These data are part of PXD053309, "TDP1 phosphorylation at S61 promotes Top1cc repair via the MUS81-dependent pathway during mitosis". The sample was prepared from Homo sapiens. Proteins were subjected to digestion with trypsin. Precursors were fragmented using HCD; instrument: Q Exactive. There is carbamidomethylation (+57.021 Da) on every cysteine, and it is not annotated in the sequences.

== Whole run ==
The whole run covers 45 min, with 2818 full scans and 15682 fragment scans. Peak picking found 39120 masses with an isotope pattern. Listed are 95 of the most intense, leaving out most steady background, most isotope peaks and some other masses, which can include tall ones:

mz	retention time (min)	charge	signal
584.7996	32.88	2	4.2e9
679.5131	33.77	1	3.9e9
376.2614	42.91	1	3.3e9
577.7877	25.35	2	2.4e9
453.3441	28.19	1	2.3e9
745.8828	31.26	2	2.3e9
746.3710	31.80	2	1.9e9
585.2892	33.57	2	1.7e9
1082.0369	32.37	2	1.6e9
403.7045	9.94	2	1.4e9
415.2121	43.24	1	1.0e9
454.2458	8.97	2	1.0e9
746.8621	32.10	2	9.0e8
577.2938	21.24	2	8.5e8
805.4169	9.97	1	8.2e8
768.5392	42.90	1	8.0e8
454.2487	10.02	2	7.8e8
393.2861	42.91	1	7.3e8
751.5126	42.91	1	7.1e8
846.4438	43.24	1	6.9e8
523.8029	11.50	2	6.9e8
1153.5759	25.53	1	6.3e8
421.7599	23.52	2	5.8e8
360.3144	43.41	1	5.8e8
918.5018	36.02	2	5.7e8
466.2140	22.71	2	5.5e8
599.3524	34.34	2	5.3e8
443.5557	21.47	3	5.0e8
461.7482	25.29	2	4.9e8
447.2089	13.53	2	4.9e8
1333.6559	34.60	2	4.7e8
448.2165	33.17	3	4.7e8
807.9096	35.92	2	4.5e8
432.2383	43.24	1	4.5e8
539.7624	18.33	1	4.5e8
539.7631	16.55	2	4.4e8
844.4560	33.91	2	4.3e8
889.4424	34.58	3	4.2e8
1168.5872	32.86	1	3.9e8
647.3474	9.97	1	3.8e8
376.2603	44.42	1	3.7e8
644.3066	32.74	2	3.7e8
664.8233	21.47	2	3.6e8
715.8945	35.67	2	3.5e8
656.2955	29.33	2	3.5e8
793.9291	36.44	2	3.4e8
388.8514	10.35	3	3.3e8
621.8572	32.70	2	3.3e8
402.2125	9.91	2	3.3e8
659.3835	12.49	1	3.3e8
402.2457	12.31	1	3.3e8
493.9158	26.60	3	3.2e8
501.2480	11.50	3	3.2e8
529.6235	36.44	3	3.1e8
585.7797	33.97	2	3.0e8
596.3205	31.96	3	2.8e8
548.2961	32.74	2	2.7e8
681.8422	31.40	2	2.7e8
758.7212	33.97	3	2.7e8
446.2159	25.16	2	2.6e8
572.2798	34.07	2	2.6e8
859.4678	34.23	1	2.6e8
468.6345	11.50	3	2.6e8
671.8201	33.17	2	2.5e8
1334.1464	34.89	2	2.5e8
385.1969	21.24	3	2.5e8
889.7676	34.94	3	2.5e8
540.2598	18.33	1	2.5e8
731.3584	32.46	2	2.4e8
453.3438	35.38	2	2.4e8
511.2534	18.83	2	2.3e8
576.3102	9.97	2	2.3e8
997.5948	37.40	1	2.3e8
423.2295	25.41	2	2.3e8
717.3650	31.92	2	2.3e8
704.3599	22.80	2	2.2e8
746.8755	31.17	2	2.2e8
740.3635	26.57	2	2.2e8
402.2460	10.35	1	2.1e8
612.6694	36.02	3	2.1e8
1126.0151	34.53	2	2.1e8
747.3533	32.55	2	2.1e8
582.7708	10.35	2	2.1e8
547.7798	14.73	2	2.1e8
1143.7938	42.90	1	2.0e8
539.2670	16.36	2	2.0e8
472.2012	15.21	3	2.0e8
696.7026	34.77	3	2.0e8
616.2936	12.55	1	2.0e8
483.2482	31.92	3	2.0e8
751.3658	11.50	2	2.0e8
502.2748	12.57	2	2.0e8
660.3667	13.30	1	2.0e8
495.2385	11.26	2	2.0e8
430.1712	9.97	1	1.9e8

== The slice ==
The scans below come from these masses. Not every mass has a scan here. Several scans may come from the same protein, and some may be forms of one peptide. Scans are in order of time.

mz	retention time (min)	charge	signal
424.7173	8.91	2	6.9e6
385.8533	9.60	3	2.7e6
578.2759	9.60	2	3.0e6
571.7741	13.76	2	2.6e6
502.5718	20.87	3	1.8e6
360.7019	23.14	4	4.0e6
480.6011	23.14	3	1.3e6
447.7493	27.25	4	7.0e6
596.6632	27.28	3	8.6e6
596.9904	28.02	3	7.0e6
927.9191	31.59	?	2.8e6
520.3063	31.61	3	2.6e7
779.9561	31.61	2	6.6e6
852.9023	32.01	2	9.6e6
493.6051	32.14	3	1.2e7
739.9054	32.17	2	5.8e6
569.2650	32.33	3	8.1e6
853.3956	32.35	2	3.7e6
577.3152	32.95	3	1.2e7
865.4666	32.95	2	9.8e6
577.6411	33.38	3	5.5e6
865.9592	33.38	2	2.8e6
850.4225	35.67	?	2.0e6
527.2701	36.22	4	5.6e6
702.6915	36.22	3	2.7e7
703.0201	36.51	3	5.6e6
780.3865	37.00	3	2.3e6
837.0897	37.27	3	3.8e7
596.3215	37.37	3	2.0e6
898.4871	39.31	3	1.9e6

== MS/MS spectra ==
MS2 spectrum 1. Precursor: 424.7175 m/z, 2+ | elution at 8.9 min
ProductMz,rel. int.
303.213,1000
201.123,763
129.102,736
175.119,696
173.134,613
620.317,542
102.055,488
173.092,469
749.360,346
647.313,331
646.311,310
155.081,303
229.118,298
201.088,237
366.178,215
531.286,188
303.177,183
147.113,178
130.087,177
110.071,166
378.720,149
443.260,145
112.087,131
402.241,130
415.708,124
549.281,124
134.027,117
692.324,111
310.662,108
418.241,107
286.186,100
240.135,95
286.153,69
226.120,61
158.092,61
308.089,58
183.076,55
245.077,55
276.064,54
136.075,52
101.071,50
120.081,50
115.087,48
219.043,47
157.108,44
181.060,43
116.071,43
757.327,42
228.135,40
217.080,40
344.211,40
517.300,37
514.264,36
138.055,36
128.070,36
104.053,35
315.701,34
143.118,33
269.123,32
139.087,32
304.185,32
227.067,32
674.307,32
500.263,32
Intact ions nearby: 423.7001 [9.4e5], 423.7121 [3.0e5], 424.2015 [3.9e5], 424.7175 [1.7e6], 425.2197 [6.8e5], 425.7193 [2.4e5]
Possible sequences: {"VEAMN[Deamidated]KR": "99%"}
Source protein: X-ray repair cross-complementing protein 6 (XRCC6, P12956)
Annotation: 102.055 = immonium E | 104.053 = immonium M | 112.087 = immonium R-17 | 157.108 = y1-18 | 158.092 = y1-17 | 173.092 = EA-28 internal | 175.119 = y1 | 183.076 = EA-18 internal | 201.088 = EA internal | 201.123 = a2 | 229.118 = b2 | 286.186 = y2-17 | 303.213 = y2 | 310.662 = y5^2 | 366.178 = y6-18^2 | 415.708 = precursor-18^2 | 418.241 = y3 | 549.281 = y4 | 620.317 = y5 | 749.360 = y6

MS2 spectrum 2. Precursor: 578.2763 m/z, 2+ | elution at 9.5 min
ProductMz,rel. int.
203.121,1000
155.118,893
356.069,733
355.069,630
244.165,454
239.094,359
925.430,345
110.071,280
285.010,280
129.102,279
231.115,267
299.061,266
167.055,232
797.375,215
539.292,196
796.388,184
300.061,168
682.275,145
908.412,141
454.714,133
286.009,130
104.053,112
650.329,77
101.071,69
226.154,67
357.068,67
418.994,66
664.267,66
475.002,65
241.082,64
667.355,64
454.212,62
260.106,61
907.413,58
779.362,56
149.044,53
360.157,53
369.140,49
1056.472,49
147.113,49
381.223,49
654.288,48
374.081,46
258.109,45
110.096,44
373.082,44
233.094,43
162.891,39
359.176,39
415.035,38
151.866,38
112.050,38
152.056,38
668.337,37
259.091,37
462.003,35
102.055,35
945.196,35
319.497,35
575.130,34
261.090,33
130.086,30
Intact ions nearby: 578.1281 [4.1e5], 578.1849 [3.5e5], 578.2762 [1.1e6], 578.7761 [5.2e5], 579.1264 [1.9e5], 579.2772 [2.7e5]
Possible sequences: {"VMQEQ[Deamidated]GTHPK": "90%", "VMQ[Deamidated]EQGTHPK": "10%"}
Same sequence; the site is what is uncertain.
Source protein: Myosin-9 (MYH9, P35579)
Annotation (best match): 101.071 = immonium Q | 102.055 = immonium E | 104.053 = immonium M | 110.071 = immonium H | 129.102 = y1-18 | 130.086 = y1-17 | 147.113 = y1 | 203.121 = a2 | 226.154 = y2-18 | 231.115 = b2 | 244.165 = y2 | 359.176 = b3 | 381.223 = y3 | 454.212 = y8-18^2 | 539.292 = y5 | 650.329 = y6-18 | 668.337 = y6 | 779.362 = y7-18 | 797.375 = y7 | 908.412 = y8-17 | 925.430 = y8 | 1056.472 = y9

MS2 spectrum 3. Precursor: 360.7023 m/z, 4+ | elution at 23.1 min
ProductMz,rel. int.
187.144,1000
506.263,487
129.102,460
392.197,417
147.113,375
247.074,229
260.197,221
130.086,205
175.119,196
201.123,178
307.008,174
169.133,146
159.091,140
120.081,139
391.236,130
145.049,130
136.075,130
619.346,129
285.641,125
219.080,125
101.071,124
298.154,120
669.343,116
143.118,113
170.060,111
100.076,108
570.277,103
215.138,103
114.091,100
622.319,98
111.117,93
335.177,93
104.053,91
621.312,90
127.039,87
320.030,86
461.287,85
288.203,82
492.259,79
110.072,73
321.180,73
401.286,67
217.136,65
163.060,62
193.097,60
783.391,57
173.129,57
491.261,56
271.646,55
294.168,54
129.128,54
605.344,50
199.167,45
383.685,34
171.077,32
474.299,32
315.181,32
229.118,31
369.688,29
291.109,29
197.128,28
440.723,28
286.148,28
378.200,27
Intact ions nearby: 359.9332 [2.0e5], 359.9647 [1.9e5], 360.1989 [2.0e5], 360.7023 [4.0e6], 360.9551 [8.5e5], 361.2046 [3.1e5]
Possible sequences: {"HRFEVNPVWKK": "99%"}
Source protein: CTP synthase 1 (CTPS1, P17812)
Annotation: 110.072 = immonium H | 120.081 = immonium F | 129.102 = y1-18 | 130.086 = y1-17 | 147.113 = y1 | 159.091 = immonium W | 285.641 = b4^2 | 294.168 = b2 | 335.177 = b5^2 | 383.685 = b6-17^2 | 392.197 = b6^2 | 440.723 = b7^2 | 461.287 = y3 | 570.277 = b4 | 669.343 = b5 | 783.391 = b6

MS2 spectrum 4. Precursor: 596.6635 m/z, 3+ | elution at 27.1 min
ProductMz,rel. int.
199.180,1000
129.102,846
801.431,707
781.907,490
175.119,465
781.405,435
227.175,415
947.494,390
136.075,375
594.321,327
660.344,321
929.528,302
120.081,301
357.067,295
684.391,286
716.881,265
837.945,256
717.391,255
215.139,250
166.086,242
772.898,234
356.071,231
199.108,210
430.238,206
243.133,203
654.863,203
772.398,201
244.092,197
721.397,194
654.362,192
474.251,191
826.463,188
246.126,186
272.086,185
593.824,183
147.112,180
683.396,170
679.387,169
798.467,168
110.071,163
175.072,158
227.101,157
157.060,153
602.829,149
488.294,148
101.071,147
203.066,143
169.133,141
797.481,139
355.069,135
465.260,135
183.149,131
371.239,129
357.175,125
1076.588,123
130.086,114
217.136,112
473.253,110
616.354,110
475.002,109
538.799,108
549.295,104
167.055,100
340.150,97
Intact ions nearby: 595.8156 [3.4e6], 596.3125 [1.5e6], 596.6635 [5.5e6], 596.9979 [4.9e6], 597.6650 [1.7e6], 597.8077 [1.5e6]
Possible sequences: {"ILELDQFKGQQGQKR": "99%"}
Source protein: X-ray repair cross-complementing protein 6 (XRCC6, P12956)
Annotation: 101.071 = immonium Q | 120.081 = immonium F | 175.119 = y1 | 199.180 = a2 | 227.175 = b2 | 357.175 = LDQ internal | 465.260 = y8^2 | 488.294 = y4 | 538.799 = y9^2 | 594.321 = y10-17^2 | 602.829 = y10^2 | 616.354 = y5 | 660.344 = y11^2 | 716.881 = y12^2 | 772.398 = y13-18^2 | 772.898 = y13-17^2 | 781.405 = y13^2 | 781.907 = y13^2 13C | 801.431 = y7 | 837.945 = y14^2 | 929.528 = y8 | 1076.588 = y9

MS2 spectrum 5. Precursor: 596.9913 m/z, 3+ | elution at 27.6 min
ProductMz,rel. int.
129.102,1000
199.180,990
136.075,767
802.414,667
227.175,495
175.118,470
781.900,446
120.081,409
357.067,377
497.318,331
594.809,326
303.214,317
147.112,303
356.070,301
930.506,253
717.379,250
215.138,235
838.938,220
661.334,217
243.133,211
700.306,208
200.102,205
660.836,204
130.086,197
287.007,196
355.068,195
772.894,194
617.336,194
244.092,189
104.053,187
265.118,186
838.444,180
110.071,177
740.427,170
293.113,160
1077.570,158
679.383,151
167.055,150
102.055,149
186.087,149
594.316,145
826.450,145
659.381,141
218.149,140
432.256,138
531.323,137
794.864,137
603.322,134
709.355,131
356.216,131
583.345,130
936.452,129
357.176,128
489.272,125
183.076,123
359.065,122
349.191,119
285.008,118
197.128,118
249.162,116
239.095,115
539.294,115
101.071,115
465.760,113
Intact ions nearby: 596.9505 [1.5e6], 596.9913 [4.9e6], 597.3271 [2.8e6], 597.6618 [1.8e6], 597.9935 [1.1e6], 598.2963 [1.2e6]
Against scan 4, this peptide measures about 0.98 Da heavier. Recurring here: scan 4's b2 and y1. Moved by the same mass, divided by the ion's charge: that scan's y4 to 489.272, y5 to 617.336, y7 to 802.414, y8 to 930.506, y8^2 to 465.760.
Possible sequences: {"ILELDQFKGQQGQ[Deamidated]KR": "98%"}
Source protein: X-ray repair cross-complementing protein 6 (XRCC6, P12956)
Annotation: 101.071 = immonium Q | 102.055 = immonium E | 120.081 = immonium F | 175.118 = y1 | 186.087 = GQ internal | 199.180 = a2 | 215.138 = LE-28 internal | 227.175 = b2 | 243.133 = LE internal | 244.092 = DQ internal | 303.214 = y2 | 356.216 = b3 | 357.176 = LDQ internal | 432.256 = y3 | 465.760 = y8^2 | 489.272 = y4 | 539.294 = y9^2 | 594.809 = y10-17^2 | 603.322 = y10^2 | 617.336 = y5 | 660.836 = y11^2 | 661.334 = y11^2 13C | 717.379 = y12^2 | 772.894 = y13-18^2 | 781.900 = y13^2 | 802.414 = y7 | 838.444 = y14^2 | 930.506 = y8 | 1077.570 = y9

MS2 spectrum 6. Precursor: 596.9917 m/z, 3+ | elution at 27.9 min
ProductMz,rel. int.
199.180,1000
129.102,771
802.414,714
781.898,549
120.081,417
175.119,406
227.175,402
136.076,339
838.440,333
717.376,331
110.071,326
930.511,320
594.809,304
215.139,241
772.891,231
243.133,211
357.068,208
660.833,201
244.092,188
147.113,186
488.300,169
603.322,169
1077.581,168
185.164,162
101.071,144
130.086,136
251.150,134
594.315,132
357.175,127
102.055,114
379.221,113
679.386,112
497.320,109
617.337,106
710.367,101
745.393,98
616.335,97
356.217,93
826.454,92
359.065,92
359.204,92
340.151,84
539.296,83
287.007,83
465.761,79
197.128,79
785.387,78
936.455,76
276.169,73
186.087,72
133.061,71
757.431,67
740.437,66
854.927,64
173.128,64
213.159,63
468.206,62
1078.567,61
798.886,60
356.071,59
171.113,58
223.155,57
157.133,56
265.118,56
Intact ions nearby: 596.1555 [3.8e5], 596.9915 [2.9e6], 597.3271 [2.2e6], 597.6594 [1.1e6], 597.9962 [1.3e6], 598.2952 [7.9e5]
Same precursor as scan 5 and at about the same time. A modification may sit on another residue here, which would move the fragments between the two sites. The peaks in common include that scan's y8^2, y9, y9^2, y10^2, y11^2, y12^2, y13^2 and y14^2.
Possible sequences: {"ILELDQFKGQQ[Deamidated]GQKR": "90%"}
Source protein: X-ray repair cross-complementing protein 6 (XRCC6, P12956)
Annotation: 101.071 = immonium Q | 102.055 = immonium E | 120.081 = immonium F | 175.119 = y1 | 186.087 = GQ internal | 199.180 = a2 | 215.139 = LE-28 internal | 227.175 = b2 | 243.133 = LE internal | 244.092 = DQ internal | 276.169 = FK internal | 356.217 = b3 | 357.175 = LDQ internal | 465.761 = y8^2 | 539.296 = y9^2 | 594.809 = y10-17^2 | 603.322 = y10^2 | 617.337 = y5 | 660.833 = y11^2 | 717.376 = y12^2 | 745.393 = y6 | 772.891 = y13-18^2 | 781.898 = y13^2 | 785.387 = y7-17 | 802.414 = y7 | 838.440 = y14^2 | 930.511 = y8 | 1077.581 = y9

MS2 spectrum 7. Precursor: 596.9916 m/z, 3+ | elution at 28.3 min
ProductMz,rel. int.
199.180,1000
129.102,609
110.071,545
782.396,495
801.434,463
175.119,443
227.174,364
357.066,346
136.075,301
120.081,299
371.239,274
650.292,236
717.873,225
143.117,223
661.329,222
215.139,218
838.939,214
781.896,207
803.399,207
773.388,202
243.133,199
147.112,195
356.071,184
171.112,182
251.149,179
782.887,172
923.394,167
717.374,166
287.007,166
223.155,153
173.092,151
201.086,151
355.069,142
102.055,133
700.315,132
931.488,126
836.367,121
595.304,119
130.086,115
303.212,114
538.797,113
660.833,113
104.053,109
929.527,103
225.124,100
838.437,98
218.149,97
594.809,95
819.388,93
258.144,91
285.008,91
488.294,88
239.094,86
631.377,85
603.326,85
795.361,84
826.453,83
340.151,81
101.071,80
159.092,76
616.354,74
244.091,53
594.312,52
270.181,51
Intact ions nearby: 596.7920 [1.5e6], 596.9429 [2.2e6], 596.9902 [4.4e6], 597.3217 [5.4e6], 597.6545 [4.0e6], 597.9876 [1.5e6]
Same precursor as scan 6 and at about the same time. A modification may sit on another residue here, which would move the fragments between the two sites. The peaks in common include scan 6's b2, y1, y10^2, y11^2, y12^2, y13^2 and y14^2.
Possible sequences: {"ILELDQ[Deamidated]FKGQQGQKR": "98%"}
Source protein: X-ray repair cross-complementing protein 6 (XRCC6, P12956)
Annotation: 101.071 = immonium Q | 102.055 = immonium E | 120.081 = immonium F | 175.119 = y1 | 199.180 = a2 | 227.174 = b2 | 303.212 = y2 | 488.294 = y4 | 538.797 = y9^2 | 594.809 = y10-17^2 | 603.326 = y10^2 | 616.354 = y5 | 660.833 = y11^2 | 717.374 = y12^2 | 717.873 = y12^2 13C | 773.388 = y13-17^2 | 781.896 = y13^2 | 801.434 = y7 | 838.437 = y14^2 | 929.527 = y8

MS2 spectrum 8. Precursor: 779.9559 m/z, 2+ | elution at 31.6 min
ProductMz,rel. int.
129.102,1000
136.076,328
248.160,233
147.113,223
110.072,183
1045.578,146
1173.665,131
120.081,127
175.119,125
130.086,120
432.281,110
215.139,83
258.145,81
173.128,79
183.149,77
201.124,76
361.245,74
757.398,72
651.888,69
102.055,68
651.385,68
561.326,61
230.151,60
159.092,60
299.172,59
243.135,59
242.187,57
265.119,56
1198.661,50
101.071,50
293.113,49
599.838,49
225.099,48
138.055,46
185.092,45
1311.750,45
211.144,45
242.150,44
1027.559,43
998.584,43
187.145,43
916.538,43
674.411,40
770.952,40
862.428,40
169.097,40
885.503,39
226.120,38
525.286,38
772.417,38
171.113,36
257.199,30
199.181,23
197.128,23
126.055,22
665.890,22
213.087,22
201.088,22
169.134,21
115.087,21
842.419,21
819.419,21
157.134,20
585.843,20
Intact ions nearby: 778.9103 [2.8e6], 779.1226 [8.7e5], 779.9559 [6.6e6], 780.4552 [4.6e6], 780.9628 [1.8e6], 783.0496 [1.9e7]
Possible sequences: {"SGLKKQ[Deamidated]ELLEALTK": "99%"}
Source protein: X-ray repair cross-complementing protein 6 (XRCC6, P12956)
Annotation: 102.055 = immonium E | 129.102 = y1-18 | 130.086 = y1-17 | 147.113 = y1 | 230.151 = a3 | 248.160 = y2 | 258.145 = b3 | 361.245 = y3 | 432.281 = y4 | 561.326 = y5 | 599.838 = b11^2 | 651.385 = y11^2 | 651.888 = y11^2 13C | 674.411 = y6 | 770.952 = precursor-18^2 | 772.417 = b7 | 885.503 = b8 | 916.538 = y8 | 998.584 = b9 | 1027.559 = y9-18 | 1045.578 = y9 | 1173.665 = y10 | 1198.661 = b11 | 1311.750 = b12

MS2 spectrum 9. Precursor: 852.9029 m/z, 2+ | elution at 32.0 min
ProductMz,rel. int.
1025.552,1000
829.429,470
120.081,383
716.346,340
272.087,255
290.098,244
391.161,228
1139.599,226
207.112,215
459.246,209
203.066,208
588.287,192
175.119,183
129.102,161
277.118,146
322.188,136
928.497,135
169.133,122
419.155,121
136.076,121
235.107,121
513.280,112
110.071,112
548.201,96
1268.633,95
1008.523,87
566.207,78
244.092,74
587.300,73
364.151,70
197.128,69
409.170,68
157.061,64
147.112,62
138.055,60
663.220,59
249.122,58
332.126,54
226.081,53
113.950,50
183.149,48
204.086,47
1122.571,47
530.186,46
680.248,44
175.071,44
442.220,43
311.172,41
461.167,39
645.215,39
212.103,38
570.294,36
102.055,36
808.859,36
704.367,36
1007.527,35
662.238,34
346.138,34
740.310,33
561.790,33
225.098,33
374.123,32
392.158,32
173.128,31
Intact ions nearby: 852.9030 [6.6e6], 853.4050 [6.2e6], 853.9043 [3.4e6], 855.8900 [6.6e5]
Possible sequences: {"SDSFENPVLQ[Deamidated]QHFR": "50%", "SDSFENPVLQQ[Deamidated]HFR": "45%"}
Same sequence; the site is what is uncertain.
Source protein: X-ray repair cross-complementing protein 6 (XRCC6, P12956)
Annotation (best match): 102.055 = immonium E | 110.071 = immonium H | 120.081 = immonium F | 169.133 = PV-28 internal | 175.071 = a2 | 175.119 = y1 | 197.128 = PV internal | 203.066 = b2 | 207.112 = SF-28 internal | 212.103 = NP internal | 226.081 = EN-18 internal | 235.107 = SF internal | 244.092 = EN internal | 249.122 = FE-28 internal | 272.087 = b3-18 | 277.118 = FE internal | 290.098 = b3 | 311.172 = NPV internal | 322.188 = y2 | 346.138 = SFE-18 internal | 364.151 = SFE internal | 391.161 = FEN internal | 419.155 = b4-18 | 442.220 = y3-17 | 459.246 = y3 | 513.280 = y8^2 | 548.201 = b5-18 | 561.790 = y9-17^2 | 566.207 = b5 | 570.294 = y9^2 | 587.300 = y4 | 662.238 = b6-18 | 663.220 = b6-17 | 680.248 = b6 | 704.367 = PVLQ[Deamidated]QH internal | 716.346 = y5 | 829.429 = y6 | 928.497 = y7 | 1008.523 = y8-17 | 1025.552 = y8 | 1122.571 = y9-17 | 1139.599 = y9 | 1268.633 = y10

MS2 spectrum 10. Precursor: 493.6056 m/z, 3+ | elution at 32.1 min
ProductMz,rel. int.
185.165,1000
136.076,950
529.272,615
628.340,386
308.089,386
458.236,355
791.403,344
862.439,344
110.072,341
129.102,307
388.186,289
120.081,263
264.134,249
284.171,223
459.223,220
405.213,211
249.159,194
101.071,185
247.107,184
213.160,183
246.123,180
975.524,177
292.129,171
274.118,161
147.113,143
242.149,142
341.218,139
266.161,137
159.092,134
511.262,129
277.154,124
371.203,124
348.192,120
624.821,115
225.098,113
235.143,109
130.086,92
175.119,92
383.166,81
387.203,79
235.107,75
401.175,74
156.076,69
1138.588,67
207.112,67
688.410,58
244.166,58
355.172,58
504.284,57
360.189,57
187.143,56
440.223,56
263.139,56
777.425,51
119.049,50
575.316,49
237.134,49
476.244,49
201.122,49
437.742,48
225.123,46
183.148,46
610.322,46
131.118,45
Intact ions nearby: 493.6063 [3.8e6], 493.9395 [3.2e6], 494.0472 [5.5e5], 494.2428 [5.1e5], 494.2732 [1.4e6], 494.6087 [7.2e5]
Possible sequences: {"VIQYLAYVASSHK": "99%"}
Source protein: Myosin-9 (MYH9, P35579)
Annotation: 101.071 = immonium Q | 110.072 = immonium H | 129.102 = y1-18 | 130.086 = y1-17 | 136.076 = immonium Y | 147.113 = y1 | 185.165 = a2 | 207.112 = AY-28 internal | 213.160 = b2 | 225.098 = SH internal | 235.107 = AY internal | 235.143 = YV-28 internal | 242.149 = IQ internal | 249.159 = YL-28 internal | 263.139 = YV internal | 264.134 = QY-28 internal | 266.161 = y2-18 | 277.154 = YL internal | 284.171 = y2 | 292.129 = QY internal | 341.218 = b3 | 348.192 = YLA internal | 371.203 = y3 | 383.166 = ASSH internal | 387.203 = y7-18^2 | 405.213 = IQY internal | 440.223 = y4-18 | 458.236 = y4 | 504.284 = b4 | 511.262 = y5-18 | 529.272 = y5 | 624.821 = y11-18^2 | 628.340 = y6 | 791.403 = y7 | 862.439 = y8 | 975.524 = y9 | 1138.588 = y10

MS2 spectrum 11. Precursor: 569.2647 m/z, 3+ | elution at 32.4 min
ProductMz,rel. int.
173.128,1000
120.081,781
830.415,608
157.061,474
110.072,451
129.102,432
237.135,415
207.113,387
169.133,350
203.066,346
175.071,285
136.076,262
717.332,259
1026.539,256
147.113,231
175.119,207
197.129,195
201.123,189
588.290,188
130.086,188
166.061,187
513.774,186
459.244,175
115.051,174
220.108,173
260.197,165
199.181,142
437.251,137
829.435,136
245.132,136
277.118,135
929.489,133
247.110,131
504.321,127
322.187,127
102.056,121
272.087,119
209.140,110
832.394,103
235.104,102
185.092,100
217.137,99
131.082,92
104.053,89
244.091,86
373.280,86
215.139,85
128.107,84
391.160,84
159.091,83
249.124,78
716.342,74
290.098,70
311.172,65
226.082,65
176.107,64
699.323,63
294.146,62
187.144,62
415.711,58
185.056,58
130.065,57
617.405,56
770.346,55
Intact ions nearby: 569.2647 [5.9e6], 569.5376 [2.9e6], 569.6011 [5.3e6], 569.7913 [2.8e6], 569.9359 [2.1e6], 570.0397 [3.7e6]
Possible sequences: {"SDSFENPVLQ[Deamidated]Q[Deamidated]HFR": "99%"}
Source protein: X-ray repair cross-complementing protein 6 (XRCC6, P12956)
Annotation: 102.056 = immonium E | 110.072 = immonium H | 120.081 = immonium F | 175.071 = a2 | 175.119 = y1 | 185.056 = b2-18 | 203.066 = b2 | 272.087 = b3-18 | 290.098 = b3 | 311.172 = NPV internal | 322.187 = y2 | 391.160 = FEN internal | 415.711 = y6^2 | 459.244 = y3 | 513.774 = y8^2 | 588.290 = y4 | 717.332 = y5 | 830.415 = y6 | 929.489 = y7 | 1026.539 = y8

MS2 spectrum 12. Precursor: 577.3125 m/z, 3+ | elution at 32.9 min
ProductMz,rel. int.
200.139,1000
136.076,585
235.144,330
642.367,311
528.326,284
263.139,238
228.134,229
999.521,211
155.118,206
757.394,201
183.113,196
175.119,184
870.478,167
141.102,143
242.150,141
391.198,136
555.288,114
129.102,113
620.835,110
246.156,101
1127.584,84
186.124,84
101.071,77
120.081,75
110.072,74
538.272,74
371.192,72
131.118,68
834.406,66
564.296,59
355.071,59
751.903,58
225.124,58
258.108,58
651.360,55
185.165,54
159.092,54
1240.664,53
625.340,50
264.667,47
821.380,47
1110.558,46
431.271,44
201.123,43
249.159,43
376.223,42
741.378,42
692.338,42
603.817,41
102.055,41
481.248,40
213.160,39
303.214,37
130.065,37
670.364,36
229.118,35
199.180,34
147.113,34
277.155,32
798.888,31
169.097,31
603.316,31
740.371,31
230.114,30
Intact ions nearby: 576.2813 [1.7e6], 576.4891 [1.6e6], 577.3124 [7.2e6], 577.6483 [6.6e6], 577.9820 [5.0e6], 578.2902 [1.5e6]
Possible sequences: {"NIYVLQELDNPGAKR": "99%"}
Source protein: X-ray repair cross-complementing protein 6 (XRCC6, P12956)
Annotation: 101.071 = immonium Q | 102.055 = immonium E | 136.076 = immonium Y | 175.119 = y1 | 185.165 = VL-28 internal | 200.139 = a2 | 201.123 = LD-28 internal | 213.160 = VL internal | 228.134 = b2 | 229.118 = LD internal | 230.114 = QE-28 internal | 235.144 = YV-28 internal | 242.150 = LQ internal | 249.159 = IY-28 internal | 258.108 = QE internal | 263.139 = YV internal | 264.667 = y5^2 | 277.155 = IY internal | 303.214 = y2 | 371.192 = LQE internal | 376.223 = IYV internal | 391.198 = b3 | 431.271 = y4 | 528.326 = y5 | 555.288 = y10-18^2 | 564.296 = y10^2 | 620.835 = y11^2 | 625.340 = y6-17 | 642.367 = y6 | 670.364 = y12^2 | 740.371 = y7-17 | 751.903 = y13^2 | 757.394 = y7 | 870.478 = y8 | 999.521 = y9 | 1110.558 = y10-17 | 1127.584 = y10 | 1240.664 = y11

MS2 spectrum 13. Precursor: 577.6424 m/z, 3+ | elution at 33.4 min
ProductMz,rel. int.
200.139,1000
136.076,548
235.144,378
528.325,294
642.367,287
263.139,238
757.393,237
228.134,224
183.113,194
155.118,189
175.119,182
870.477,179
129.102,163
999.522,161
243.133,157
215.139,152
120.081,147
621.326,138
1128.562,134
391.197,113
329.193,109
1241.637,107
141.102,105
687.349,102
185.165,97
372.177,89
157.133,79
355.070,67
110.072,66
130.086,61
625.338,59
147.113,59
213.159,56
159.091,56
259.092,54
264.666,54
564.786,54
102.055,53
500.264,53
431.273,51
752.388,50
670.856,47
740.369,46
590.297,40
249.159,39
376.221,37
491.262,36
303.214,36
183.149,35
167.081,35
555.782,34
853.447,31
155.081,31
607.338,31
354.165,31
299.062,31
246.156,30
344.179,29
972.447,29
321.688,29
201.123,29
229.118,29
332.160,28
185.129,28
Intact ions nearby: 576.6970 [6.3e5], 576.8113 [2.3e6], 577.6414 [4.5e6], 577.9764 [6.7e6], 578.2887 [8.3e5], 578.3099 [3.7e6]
Relative to scan 12, this peptide measures about 0.99 Da heavier. Recurring here: that scan's y2, y4, y5, y5^2, y6, y7, y8 and y9. Moved by the same mass, divided by the ion's charge: that scan's y10 to 1128.562, y10^2 to 564.786, y11 to 1241.637, y11^2 to 621.326, y12^2 to 670.856.
Possible sequences: {"NIYVLQ[Deamidated]ELDNPGAKR": "99%"}
Source protein: X-ray repair cross-complementing protein 6 (XRCC6, P12956)
Annotation: 102.055 = immonium E | 136.076 = immonium Y | 155.081 = PG internal | 175.119 = y1 | 185.165 = VL-28 internal | 200.139 = a2 | 201.123 = LD-28 internal | 213.159 = VL internal | 215.139 = LQ[Deamidated]-28 internal | 228.134 = b2 | 229.118 = LD internal | 235.144 = YV-28 internal | 243.133 = LQ[Deamidated] internal | 259.092 = Q[Deamidated]E internal | 263.139 = YV internal | 264.666 = y5^2 | 303.214 = y2 | 321.688 = y6^2 | 354.165 = LQ[Deamidated]E-18 internal | 372.177 = LQ[Deamidated]E internal | 376.221 = IYV internal | 391.197 = b3 | 431.273 = y4 | 491.262 = y9-18^2 | 500.264 = y9^2 | 528.325 = y5 | 555.782 = y10-18^2 | 564.786 = y10^2 | 621.326 = y11^2 | 625.338 = y6-17 | 642.367 = y6 | 670.856 = y12^2 | 740.369 = y7-17 | 752.388 = y13^2 | 757.393 = y7 | 853.447 = y8-17 | 870.477 = y8 | 999.522 = y9 | 1128.562 = y10 | 1241.637 = y11

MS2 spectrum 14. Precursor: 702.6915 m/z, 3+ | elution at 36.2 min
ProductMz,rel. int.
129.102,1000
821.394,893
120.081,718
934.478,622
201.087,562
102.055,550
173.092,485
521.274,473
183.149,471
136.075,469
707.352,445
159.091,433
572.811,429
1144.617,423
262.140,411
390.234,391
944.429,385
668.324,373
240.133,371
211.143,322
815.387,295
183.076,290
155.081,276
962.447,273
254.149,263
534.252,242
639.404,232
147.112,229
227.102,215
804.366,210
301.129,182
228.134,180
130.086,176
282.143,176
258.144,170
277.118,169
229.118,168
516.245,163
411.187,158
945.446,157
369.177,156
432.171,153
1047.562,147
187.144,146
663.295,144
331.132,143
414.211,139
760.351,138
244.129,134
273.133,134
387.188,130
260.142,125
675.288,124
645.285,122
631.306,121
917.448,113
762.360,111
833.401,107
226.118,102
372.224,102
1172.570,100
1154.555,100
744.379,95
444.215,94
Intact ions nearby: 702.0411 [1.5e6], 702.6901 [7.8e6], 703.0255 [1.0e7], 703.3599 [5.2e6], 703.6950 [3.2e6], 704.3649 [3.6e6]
Possible sequences: {"EAVEKEFEPLLNWMKDK": "99%"}
Source protein: Endoplasmin (HSP90B1, P14625)
Annotation: 102.055 = a1 | 120.081 = immonium F | 129.102 = y1-18 | 130.086 = y1-17 | 147.112 = y1 | 159.091 = immonium W | 173.092 = a2 | 183.076 = b2-18 | 183.149 = PL-28 internal | 201.087 = b2 | 211.143 = PL internal | 227.102 = EP internal | 228.134 = LN internal | 229.118 = VE internal | 240.133 = EK-18 internal | 244.129 = y2-18 | 258.144 = EK internal | 260.142 = MK internal | 262.140 = y2 | 273.133 = NW-28 internal | 277.118 = EF internal | 282.143 = b3-18 | 301.129 = NW internal | 369.177 = EKE-18 internal | 372.224 = y3-18 | 387.188 = EKE internal | 390.234 = y3 | 411.187 = b4-18 | 414.211 = LNW internal | 432.171 = NWM internal | 521.274 = y4 | 534.252 = EKEF internal | 572.811 = y9^2 | 668.324 = b6-18 | 707.352 = y5 | 804.366 = y6-17 | 815.387 = b7-18 | 821.394 = y6 | 833.401 = b7 | 917.448 = y7-17 | 934.478 = y7 | 944.429 = b8-18 | 962.447 = b8 | 1047.562 = y8 | 1144.617 = y9 | 1172.570 = b10

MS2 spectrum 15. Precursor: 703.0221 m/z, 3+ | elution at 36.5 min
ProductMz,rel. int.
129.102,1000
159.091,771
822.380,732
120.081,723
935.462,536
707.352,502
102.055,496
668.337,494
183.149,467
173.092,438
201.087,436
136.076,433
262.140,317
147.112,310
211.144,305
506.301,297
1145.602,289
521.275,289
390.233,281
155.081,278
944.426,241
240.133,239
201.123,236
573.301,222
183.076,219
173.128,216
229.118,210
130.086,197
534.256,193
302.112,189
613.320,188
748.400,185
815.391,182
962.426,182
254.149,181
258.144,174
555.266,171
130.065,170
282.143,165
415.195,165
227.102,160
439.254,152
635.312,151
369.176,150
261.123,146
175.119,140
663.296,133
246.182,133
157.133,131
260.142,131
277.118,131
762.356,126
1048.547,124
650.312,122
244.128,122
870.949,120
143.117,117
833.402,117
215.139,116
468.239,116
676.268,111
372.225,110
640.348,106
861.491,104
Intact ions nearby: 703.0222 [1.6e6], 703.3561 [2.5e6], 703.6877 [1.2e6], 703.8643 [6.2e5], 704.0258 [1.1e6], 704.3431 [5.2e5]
Relative to scan 14, this peptide measures about 0.99 Da heavier. Shared peaks include scan 14's b2, b7, y1, y2, y3, y4 and y5. Moved by the same mass, divided by the ion's charge: that scan's y6 to 822.380, y7 to 935.462, y8 to 1048.547, y9 to 1145.602, y9^2 to 573.301.
Possible sequences: {"EAVEKEFEPLLN[Deamidated]WMKDK": "99%"}
Source protein: Endoplasmin (HSP90B1, P14625)
Annotation: 102.055 = a1 | 120.081 = immonium F | 129.102 = y1-18 | 130.086 = y1-17 | 147.112 = y1 | 159.091 = immonium W | 173.092 = a2 | 183.076 = b2-18 | 183.149 = PL-28 internal | 201.087 = b2 | 201.123 = VE-28 internal | 211.144 = PL internal | 227.102 = EP internal | 229.118 = VE internal | 240.133 = EK-18 internal | 244.128 = y2-18 | 258.144 = EK internal | 260.142 = MK internal | 262.140 = y2 | 277.118 = EF internal | 282.143 = b3-18 | 302.112 = N[Deamidated]W internal | 372.225 = y3-18 | 390.233 = y3 | 415.195 = LN[Deamidated]W internal | 439.254 = PLLN[Deamidated] internal | 468.239 = y7^2 | 521.275 = y4 | 534.256 = EKEF internal | 573.301 = y9^2 | 707.352 = y5 | 815.391 = b7-18 | 822.380 = y6 | 833.402 = b7 | 935.462 = y7 | 944.426 = b8-18 | 1048.547 = y8 | 1145.602 = y9

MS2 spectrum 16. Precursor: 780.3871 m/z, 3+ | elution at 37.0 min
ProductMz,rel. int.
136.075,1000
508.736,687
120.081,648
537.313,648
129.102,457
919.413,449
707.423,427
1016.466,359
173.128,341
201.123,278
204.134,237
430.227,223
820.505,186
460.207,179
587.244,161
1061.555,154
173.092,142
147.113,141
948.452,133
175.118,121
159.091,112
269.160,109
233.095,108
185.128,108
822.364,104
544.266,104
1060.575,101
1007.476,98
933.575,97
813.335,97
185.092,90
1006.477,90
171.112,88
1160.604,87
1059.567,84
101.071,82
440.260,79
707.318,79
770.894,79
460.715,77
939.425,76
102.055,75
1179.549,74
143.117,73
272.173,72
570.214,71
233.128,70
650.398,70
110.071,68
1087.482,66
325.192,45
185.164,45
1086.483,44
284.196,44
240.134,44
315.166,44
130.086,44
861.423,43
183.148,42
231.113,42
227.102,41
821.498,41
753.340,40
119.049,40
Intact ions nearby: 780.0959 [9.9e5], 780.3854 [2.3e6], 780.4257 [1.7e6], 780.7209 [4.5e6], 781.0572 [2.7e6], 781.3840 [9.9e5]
Possible sequences: {"SLVDEFKELVYPPDYNPEGK": "99%"}
Source protein: X-ray repair cross-complementing protein 6 (XRCC6, P12956)
Annotation: 102.055 = immonium E | 120.081 = immonium F | 129.102 = y1-18 | 130.086 = y1-17 | 136.075 = immonium Y | 147.113 = y1 | 173.128 = a2 | 201.123 = b2 | 204.134 = y2 | 227.102 = PE internal | 315.166 = y3-18 | 430.227 = y4 | 460.207 = y8^2 | 508.736 = y9^2 | 544.266 = b5 | 587.244 = PPDYN internal | 822.364 = y7 | 919.413 = y8 | 948.452 = b8 | 1016.466 = y9 | 1061.555 = b9 | 1160.604 = b10 | 1179.549 = y10

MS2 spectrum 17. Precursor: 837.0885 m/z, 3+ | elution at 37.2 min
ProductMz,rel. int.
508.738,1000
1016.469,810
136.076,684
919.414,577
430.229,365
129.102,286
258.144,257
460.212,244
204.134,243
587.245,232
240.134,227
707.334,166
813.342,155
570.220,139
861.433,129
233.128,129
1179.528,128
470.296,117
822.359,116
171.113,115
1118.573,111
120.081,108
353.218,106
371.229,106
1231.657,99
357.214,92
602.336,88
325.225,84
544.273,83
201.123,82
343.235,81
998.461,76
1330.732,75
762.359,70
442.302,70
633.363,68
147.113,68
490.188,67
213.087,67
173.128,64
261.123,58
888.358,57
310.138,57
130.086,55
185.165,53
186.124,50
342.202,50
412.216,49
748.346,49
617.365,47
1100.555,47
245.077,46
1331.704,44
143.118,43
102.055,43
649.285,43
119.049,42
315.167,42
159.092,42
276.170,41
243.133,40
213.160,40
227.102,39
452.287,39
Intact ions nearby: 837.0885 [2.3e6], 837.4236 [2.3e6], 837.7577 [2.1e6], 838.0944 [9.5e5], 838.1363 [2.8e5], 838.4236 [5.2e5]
Against scan 16, this peptide measures about 170.10 Da heavier. Recurring here: that scan's y2, y4, y7, y8, y8^2, y9, y9^2 and y10. Shifted by that mass: that scan's b2 to 371.229 (b4 here), b8 to 1118.573 (b10 here), b9 to 1231.657 (b11 here), b10 to 1330.732 (b12 here).
Possible sequences: {"LGSLVDEFKELVYPPDYNPEGK": "99%"}
Source protein: X-ray repair cross-complementing protein 6 (XRCC6, P12956)
Annotation: 102.055 = immonium E | 120.081 = immonium F | 129.102 = y1-18 | 130.086 = y1-17 | 136.076 = immonium Y | 143.118 = a2 | 147.113 = y1 | 171.113 = b2 | 173.128 = SL-28 internal | 185.165 = LV-28 internal | 186.124 = y2-18 | 201.123 = SL internal | 204.134 = y2 | 213.087 = PD internal | 213.160 = LV internal | 227.102 = PE internal | 233.128 = YP-28 internal | 240.134 = b3-18 | 243.133 = EL internal | 245.077 = DE internal | 258.144 = b3 | 261.123 = YP internal | 276.170 = FK internal | 310.138 = PPD internal | 315.167 = y3-18 | 342.202 = ELV internal | 343.235 = a4 | 353.218 = b4-18 | 357.214 = GSLV internal | 371.229 = b4 | 412.216 = y4-18 | 430.229 = y4 | 442.302 = a5 | 452.287 = b5-18 | 460.212 = y8^2 | 470.296 = b5 | 508.738 = y9^2 | 544.273 = y5 | 587.245 = PPDYN internal | 707.334 = y6 | 822.359 = y7 | 861.433 = b8 | 919.414 = y8 | 998.461 = y9-18 | 1016.469 = y9 | 1100.555 = b10-18 | 1118.573 = b10 | 1179.528 = y10 | 1231.657 = b11 | 1330.732 = b12

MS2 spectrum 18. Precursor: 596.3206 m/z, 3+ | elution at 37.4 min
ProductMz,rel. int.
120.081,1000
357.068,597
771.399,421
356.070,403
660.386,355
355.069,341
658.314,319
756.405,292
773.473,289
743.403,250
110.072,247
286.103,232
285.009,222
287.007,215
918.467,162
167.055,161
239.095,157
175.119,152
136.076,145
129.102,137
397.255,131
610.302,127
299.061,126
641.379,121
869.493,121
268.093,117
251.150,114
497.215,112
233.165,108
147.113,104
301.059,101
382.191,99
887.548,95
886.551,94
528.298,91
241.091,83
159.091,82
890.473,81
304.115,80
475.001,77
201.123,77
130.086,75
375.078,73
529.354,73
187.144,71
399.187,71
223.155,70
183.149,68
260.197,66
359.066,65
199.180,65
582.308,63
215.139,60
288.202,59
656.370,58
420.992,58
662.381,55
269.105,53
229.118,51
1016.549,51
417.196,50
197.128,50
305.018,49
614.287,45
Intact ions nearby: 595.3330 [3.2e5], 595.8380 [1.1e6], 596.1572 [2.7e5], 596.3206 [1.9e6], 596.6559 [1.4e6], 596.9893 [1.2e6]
Possible sequences: {"DLRDTGIFLDLMHLK": "99%"}
Source protein: X-ray repair cross-complementing protein 6 (XRCC6, P12956)
Annotation: 110.072 = immonium H | 120.081 = immonium F | 129.102 = y1-18 | 130.086 = y1-17 | 147.113 = y1 | 201.123 = a2 | 229.118 = b2 | 260.197 = y2 | 382.191 = LMH internal | 397.255 = y3 | 497.215 = DLMH internal | 528.298 = y4 | 641.379 = y5 | 658.314 = b6 | 743.403 = a7 | 756.405 = y6 | 771.399 = b7 | 869.493 = y7 | 890.473 = a8 | 918.467 = b8 | 1016.549 = y8

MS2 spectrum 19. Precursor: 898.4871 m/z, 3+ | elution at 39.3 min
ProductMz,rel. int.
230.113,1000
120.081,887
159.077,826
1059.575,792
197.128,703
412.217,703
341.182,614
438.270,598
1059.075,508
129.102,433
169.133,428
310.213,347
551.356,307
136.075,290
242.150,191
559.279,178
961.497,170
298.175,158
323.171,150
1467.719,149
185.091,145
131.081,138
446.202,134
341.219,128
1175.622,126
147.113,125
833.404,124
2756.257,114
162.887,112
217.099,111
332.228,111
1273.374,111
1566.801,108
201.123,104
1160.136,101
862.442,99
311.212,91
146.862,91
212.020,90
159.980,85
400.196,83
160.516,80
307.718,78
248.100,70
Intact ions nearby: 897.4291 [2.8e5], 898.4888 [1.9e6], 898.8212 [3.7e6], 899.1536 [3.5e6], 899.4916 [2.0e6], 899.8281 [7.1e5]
Possible sequences: {"TGAFSIPVIQIVYETLKDQQ[Deamidated]EGKK": "45%", "TGAFSIPVIQIVYETLKDQ[Deamidated]QEGKK": "45%"}
Same sequence; the site is what is uncertain.
Source protein: ATP-dependent RNA helicase DDX1 (DDX1, Q92499)
Annotation (best match): 120.081 = immonium F | 129.102 = y1-18 | 131.081 = a2 | 136.075 = immonium Y | 147.113 = y1 | 159.077 = b2 | 169.133 = PV-28 internal | 197.128 = PV internal | 201.123 = SI internal | 230.113 = b3 | 242.150 = IQ internal | 298.175 = SIP internal | 310.213 = IPV internal | 332.228 = y3 | 341.219 = VIQ internal | 438.270 = PVIQ internal | 446.202 = b5-18 | 551.356 = PVIQI internal | 559.279 = b6-18 | 833.404 = y7 | 961.497 = y8 | 1059.075 = y18^2 | 1059.575 = y18^2 13C | 1175.622 = y10 | 1467.719 = y12 | 1566.801 = y13

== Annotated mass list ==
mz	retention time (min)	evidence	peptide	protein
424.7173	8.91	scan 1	VEAMN[Deamidated]KR	XRCC6
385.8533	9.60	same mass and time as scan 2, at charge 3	VMQEQ[Deamidated]GTHPK (site uncertain)	MYH9
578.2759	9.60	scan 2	VMQEQ[Deamidated]GTHPK (site uncertain)	MYH9
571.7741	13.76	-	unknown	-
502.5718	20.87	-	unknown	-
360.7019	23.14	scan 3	HRFEVNPVWKK	CTPS1
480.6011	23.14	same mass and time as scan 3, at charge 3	HRFEVNPVWKK	CTPS1
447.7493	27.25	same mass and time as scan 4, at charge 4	ILELDQFKGQQGQKR	XRCC6
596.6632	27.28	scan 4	ILELDQFKGQQGQKR	XRCC6
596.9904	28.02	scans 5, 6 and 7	ILELDQ[Deamidated]FKGQQGQKR	XRCC6
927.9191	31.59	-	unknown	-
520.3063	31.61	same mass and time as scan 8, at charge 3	SGLKKQ[Deamidated]ELLEALTK	XRCC6
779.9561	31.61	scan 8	SGLKKQ[Deamidated]ELLEALTK	XRCC6
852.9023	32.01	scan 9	SDSFENPVLQ[Deamidated]QHFR (site uncertain)	XRCC6
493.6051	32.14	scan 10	VIQYLAYVASSHK	MYH9
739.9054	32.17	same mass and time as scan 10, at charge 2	VIQYLAYVASSHK	MYH9
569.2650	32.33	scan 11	SDSFENPVLQ[Deamidated]Q[Deamidated]HFR	XRCC6
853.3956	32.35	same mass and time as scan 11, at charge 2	SDSFENPVLQ[Deamidated]Q[Deamidated]HFR	XRCC6
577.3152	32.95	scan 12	NIYVLQELDNPGAKR	XRCC6
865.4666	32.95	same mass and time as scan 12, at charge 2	NIYVLQELDNPGAKR	XRCC6
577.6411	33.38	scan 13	NIYVLQ[Deamidated]ELDNPGAKR	XRCC6
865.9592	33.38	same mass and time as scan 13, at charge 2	NIYVLQ[Deamidated]ELDNPGAKR	XRCC6
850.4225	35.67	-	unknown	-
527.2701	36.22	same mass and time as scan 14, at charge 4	EAVEKEFEPLLNWMKDK	HSP90B1
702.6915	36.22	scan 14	EAVEKEFEPLLNWMKDK	HSP90B1
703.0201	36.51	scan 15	EAVEKEFEPLLN[Deamidated]WMKDK	HSP90B1
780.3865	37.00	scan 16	SLVDEFKELVYPPDYNPEGK	XRCC6
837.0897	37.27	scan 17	LGSLVDEFKELVYPPDYNPEGK	XRCC6
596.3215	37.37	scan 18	DLRDTGIFLDLMHLK	XRCC6
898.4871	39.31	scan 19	TGAFSIPVIQIVYETLKDQQ[Deamidated]EGKK (site uncertain)	DDX1

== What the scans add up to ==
- Scans 1, 4, 5, 6, 7, 8, 9, 11, 12, 13, 16, 17 and 18: 8 peptides of X-ray repair cross-complementing protein 6 (XRCC6, P12956). These scans cover residues 101-130, 192-206, 475-488, 511-539 and 592-605 of its 609 residues.
- Scans 2 and 10: 2 peptides of Myosin-9 (MYH9, P35579). These scans cover residues 187-199 and 546-555 of its 1960 residues.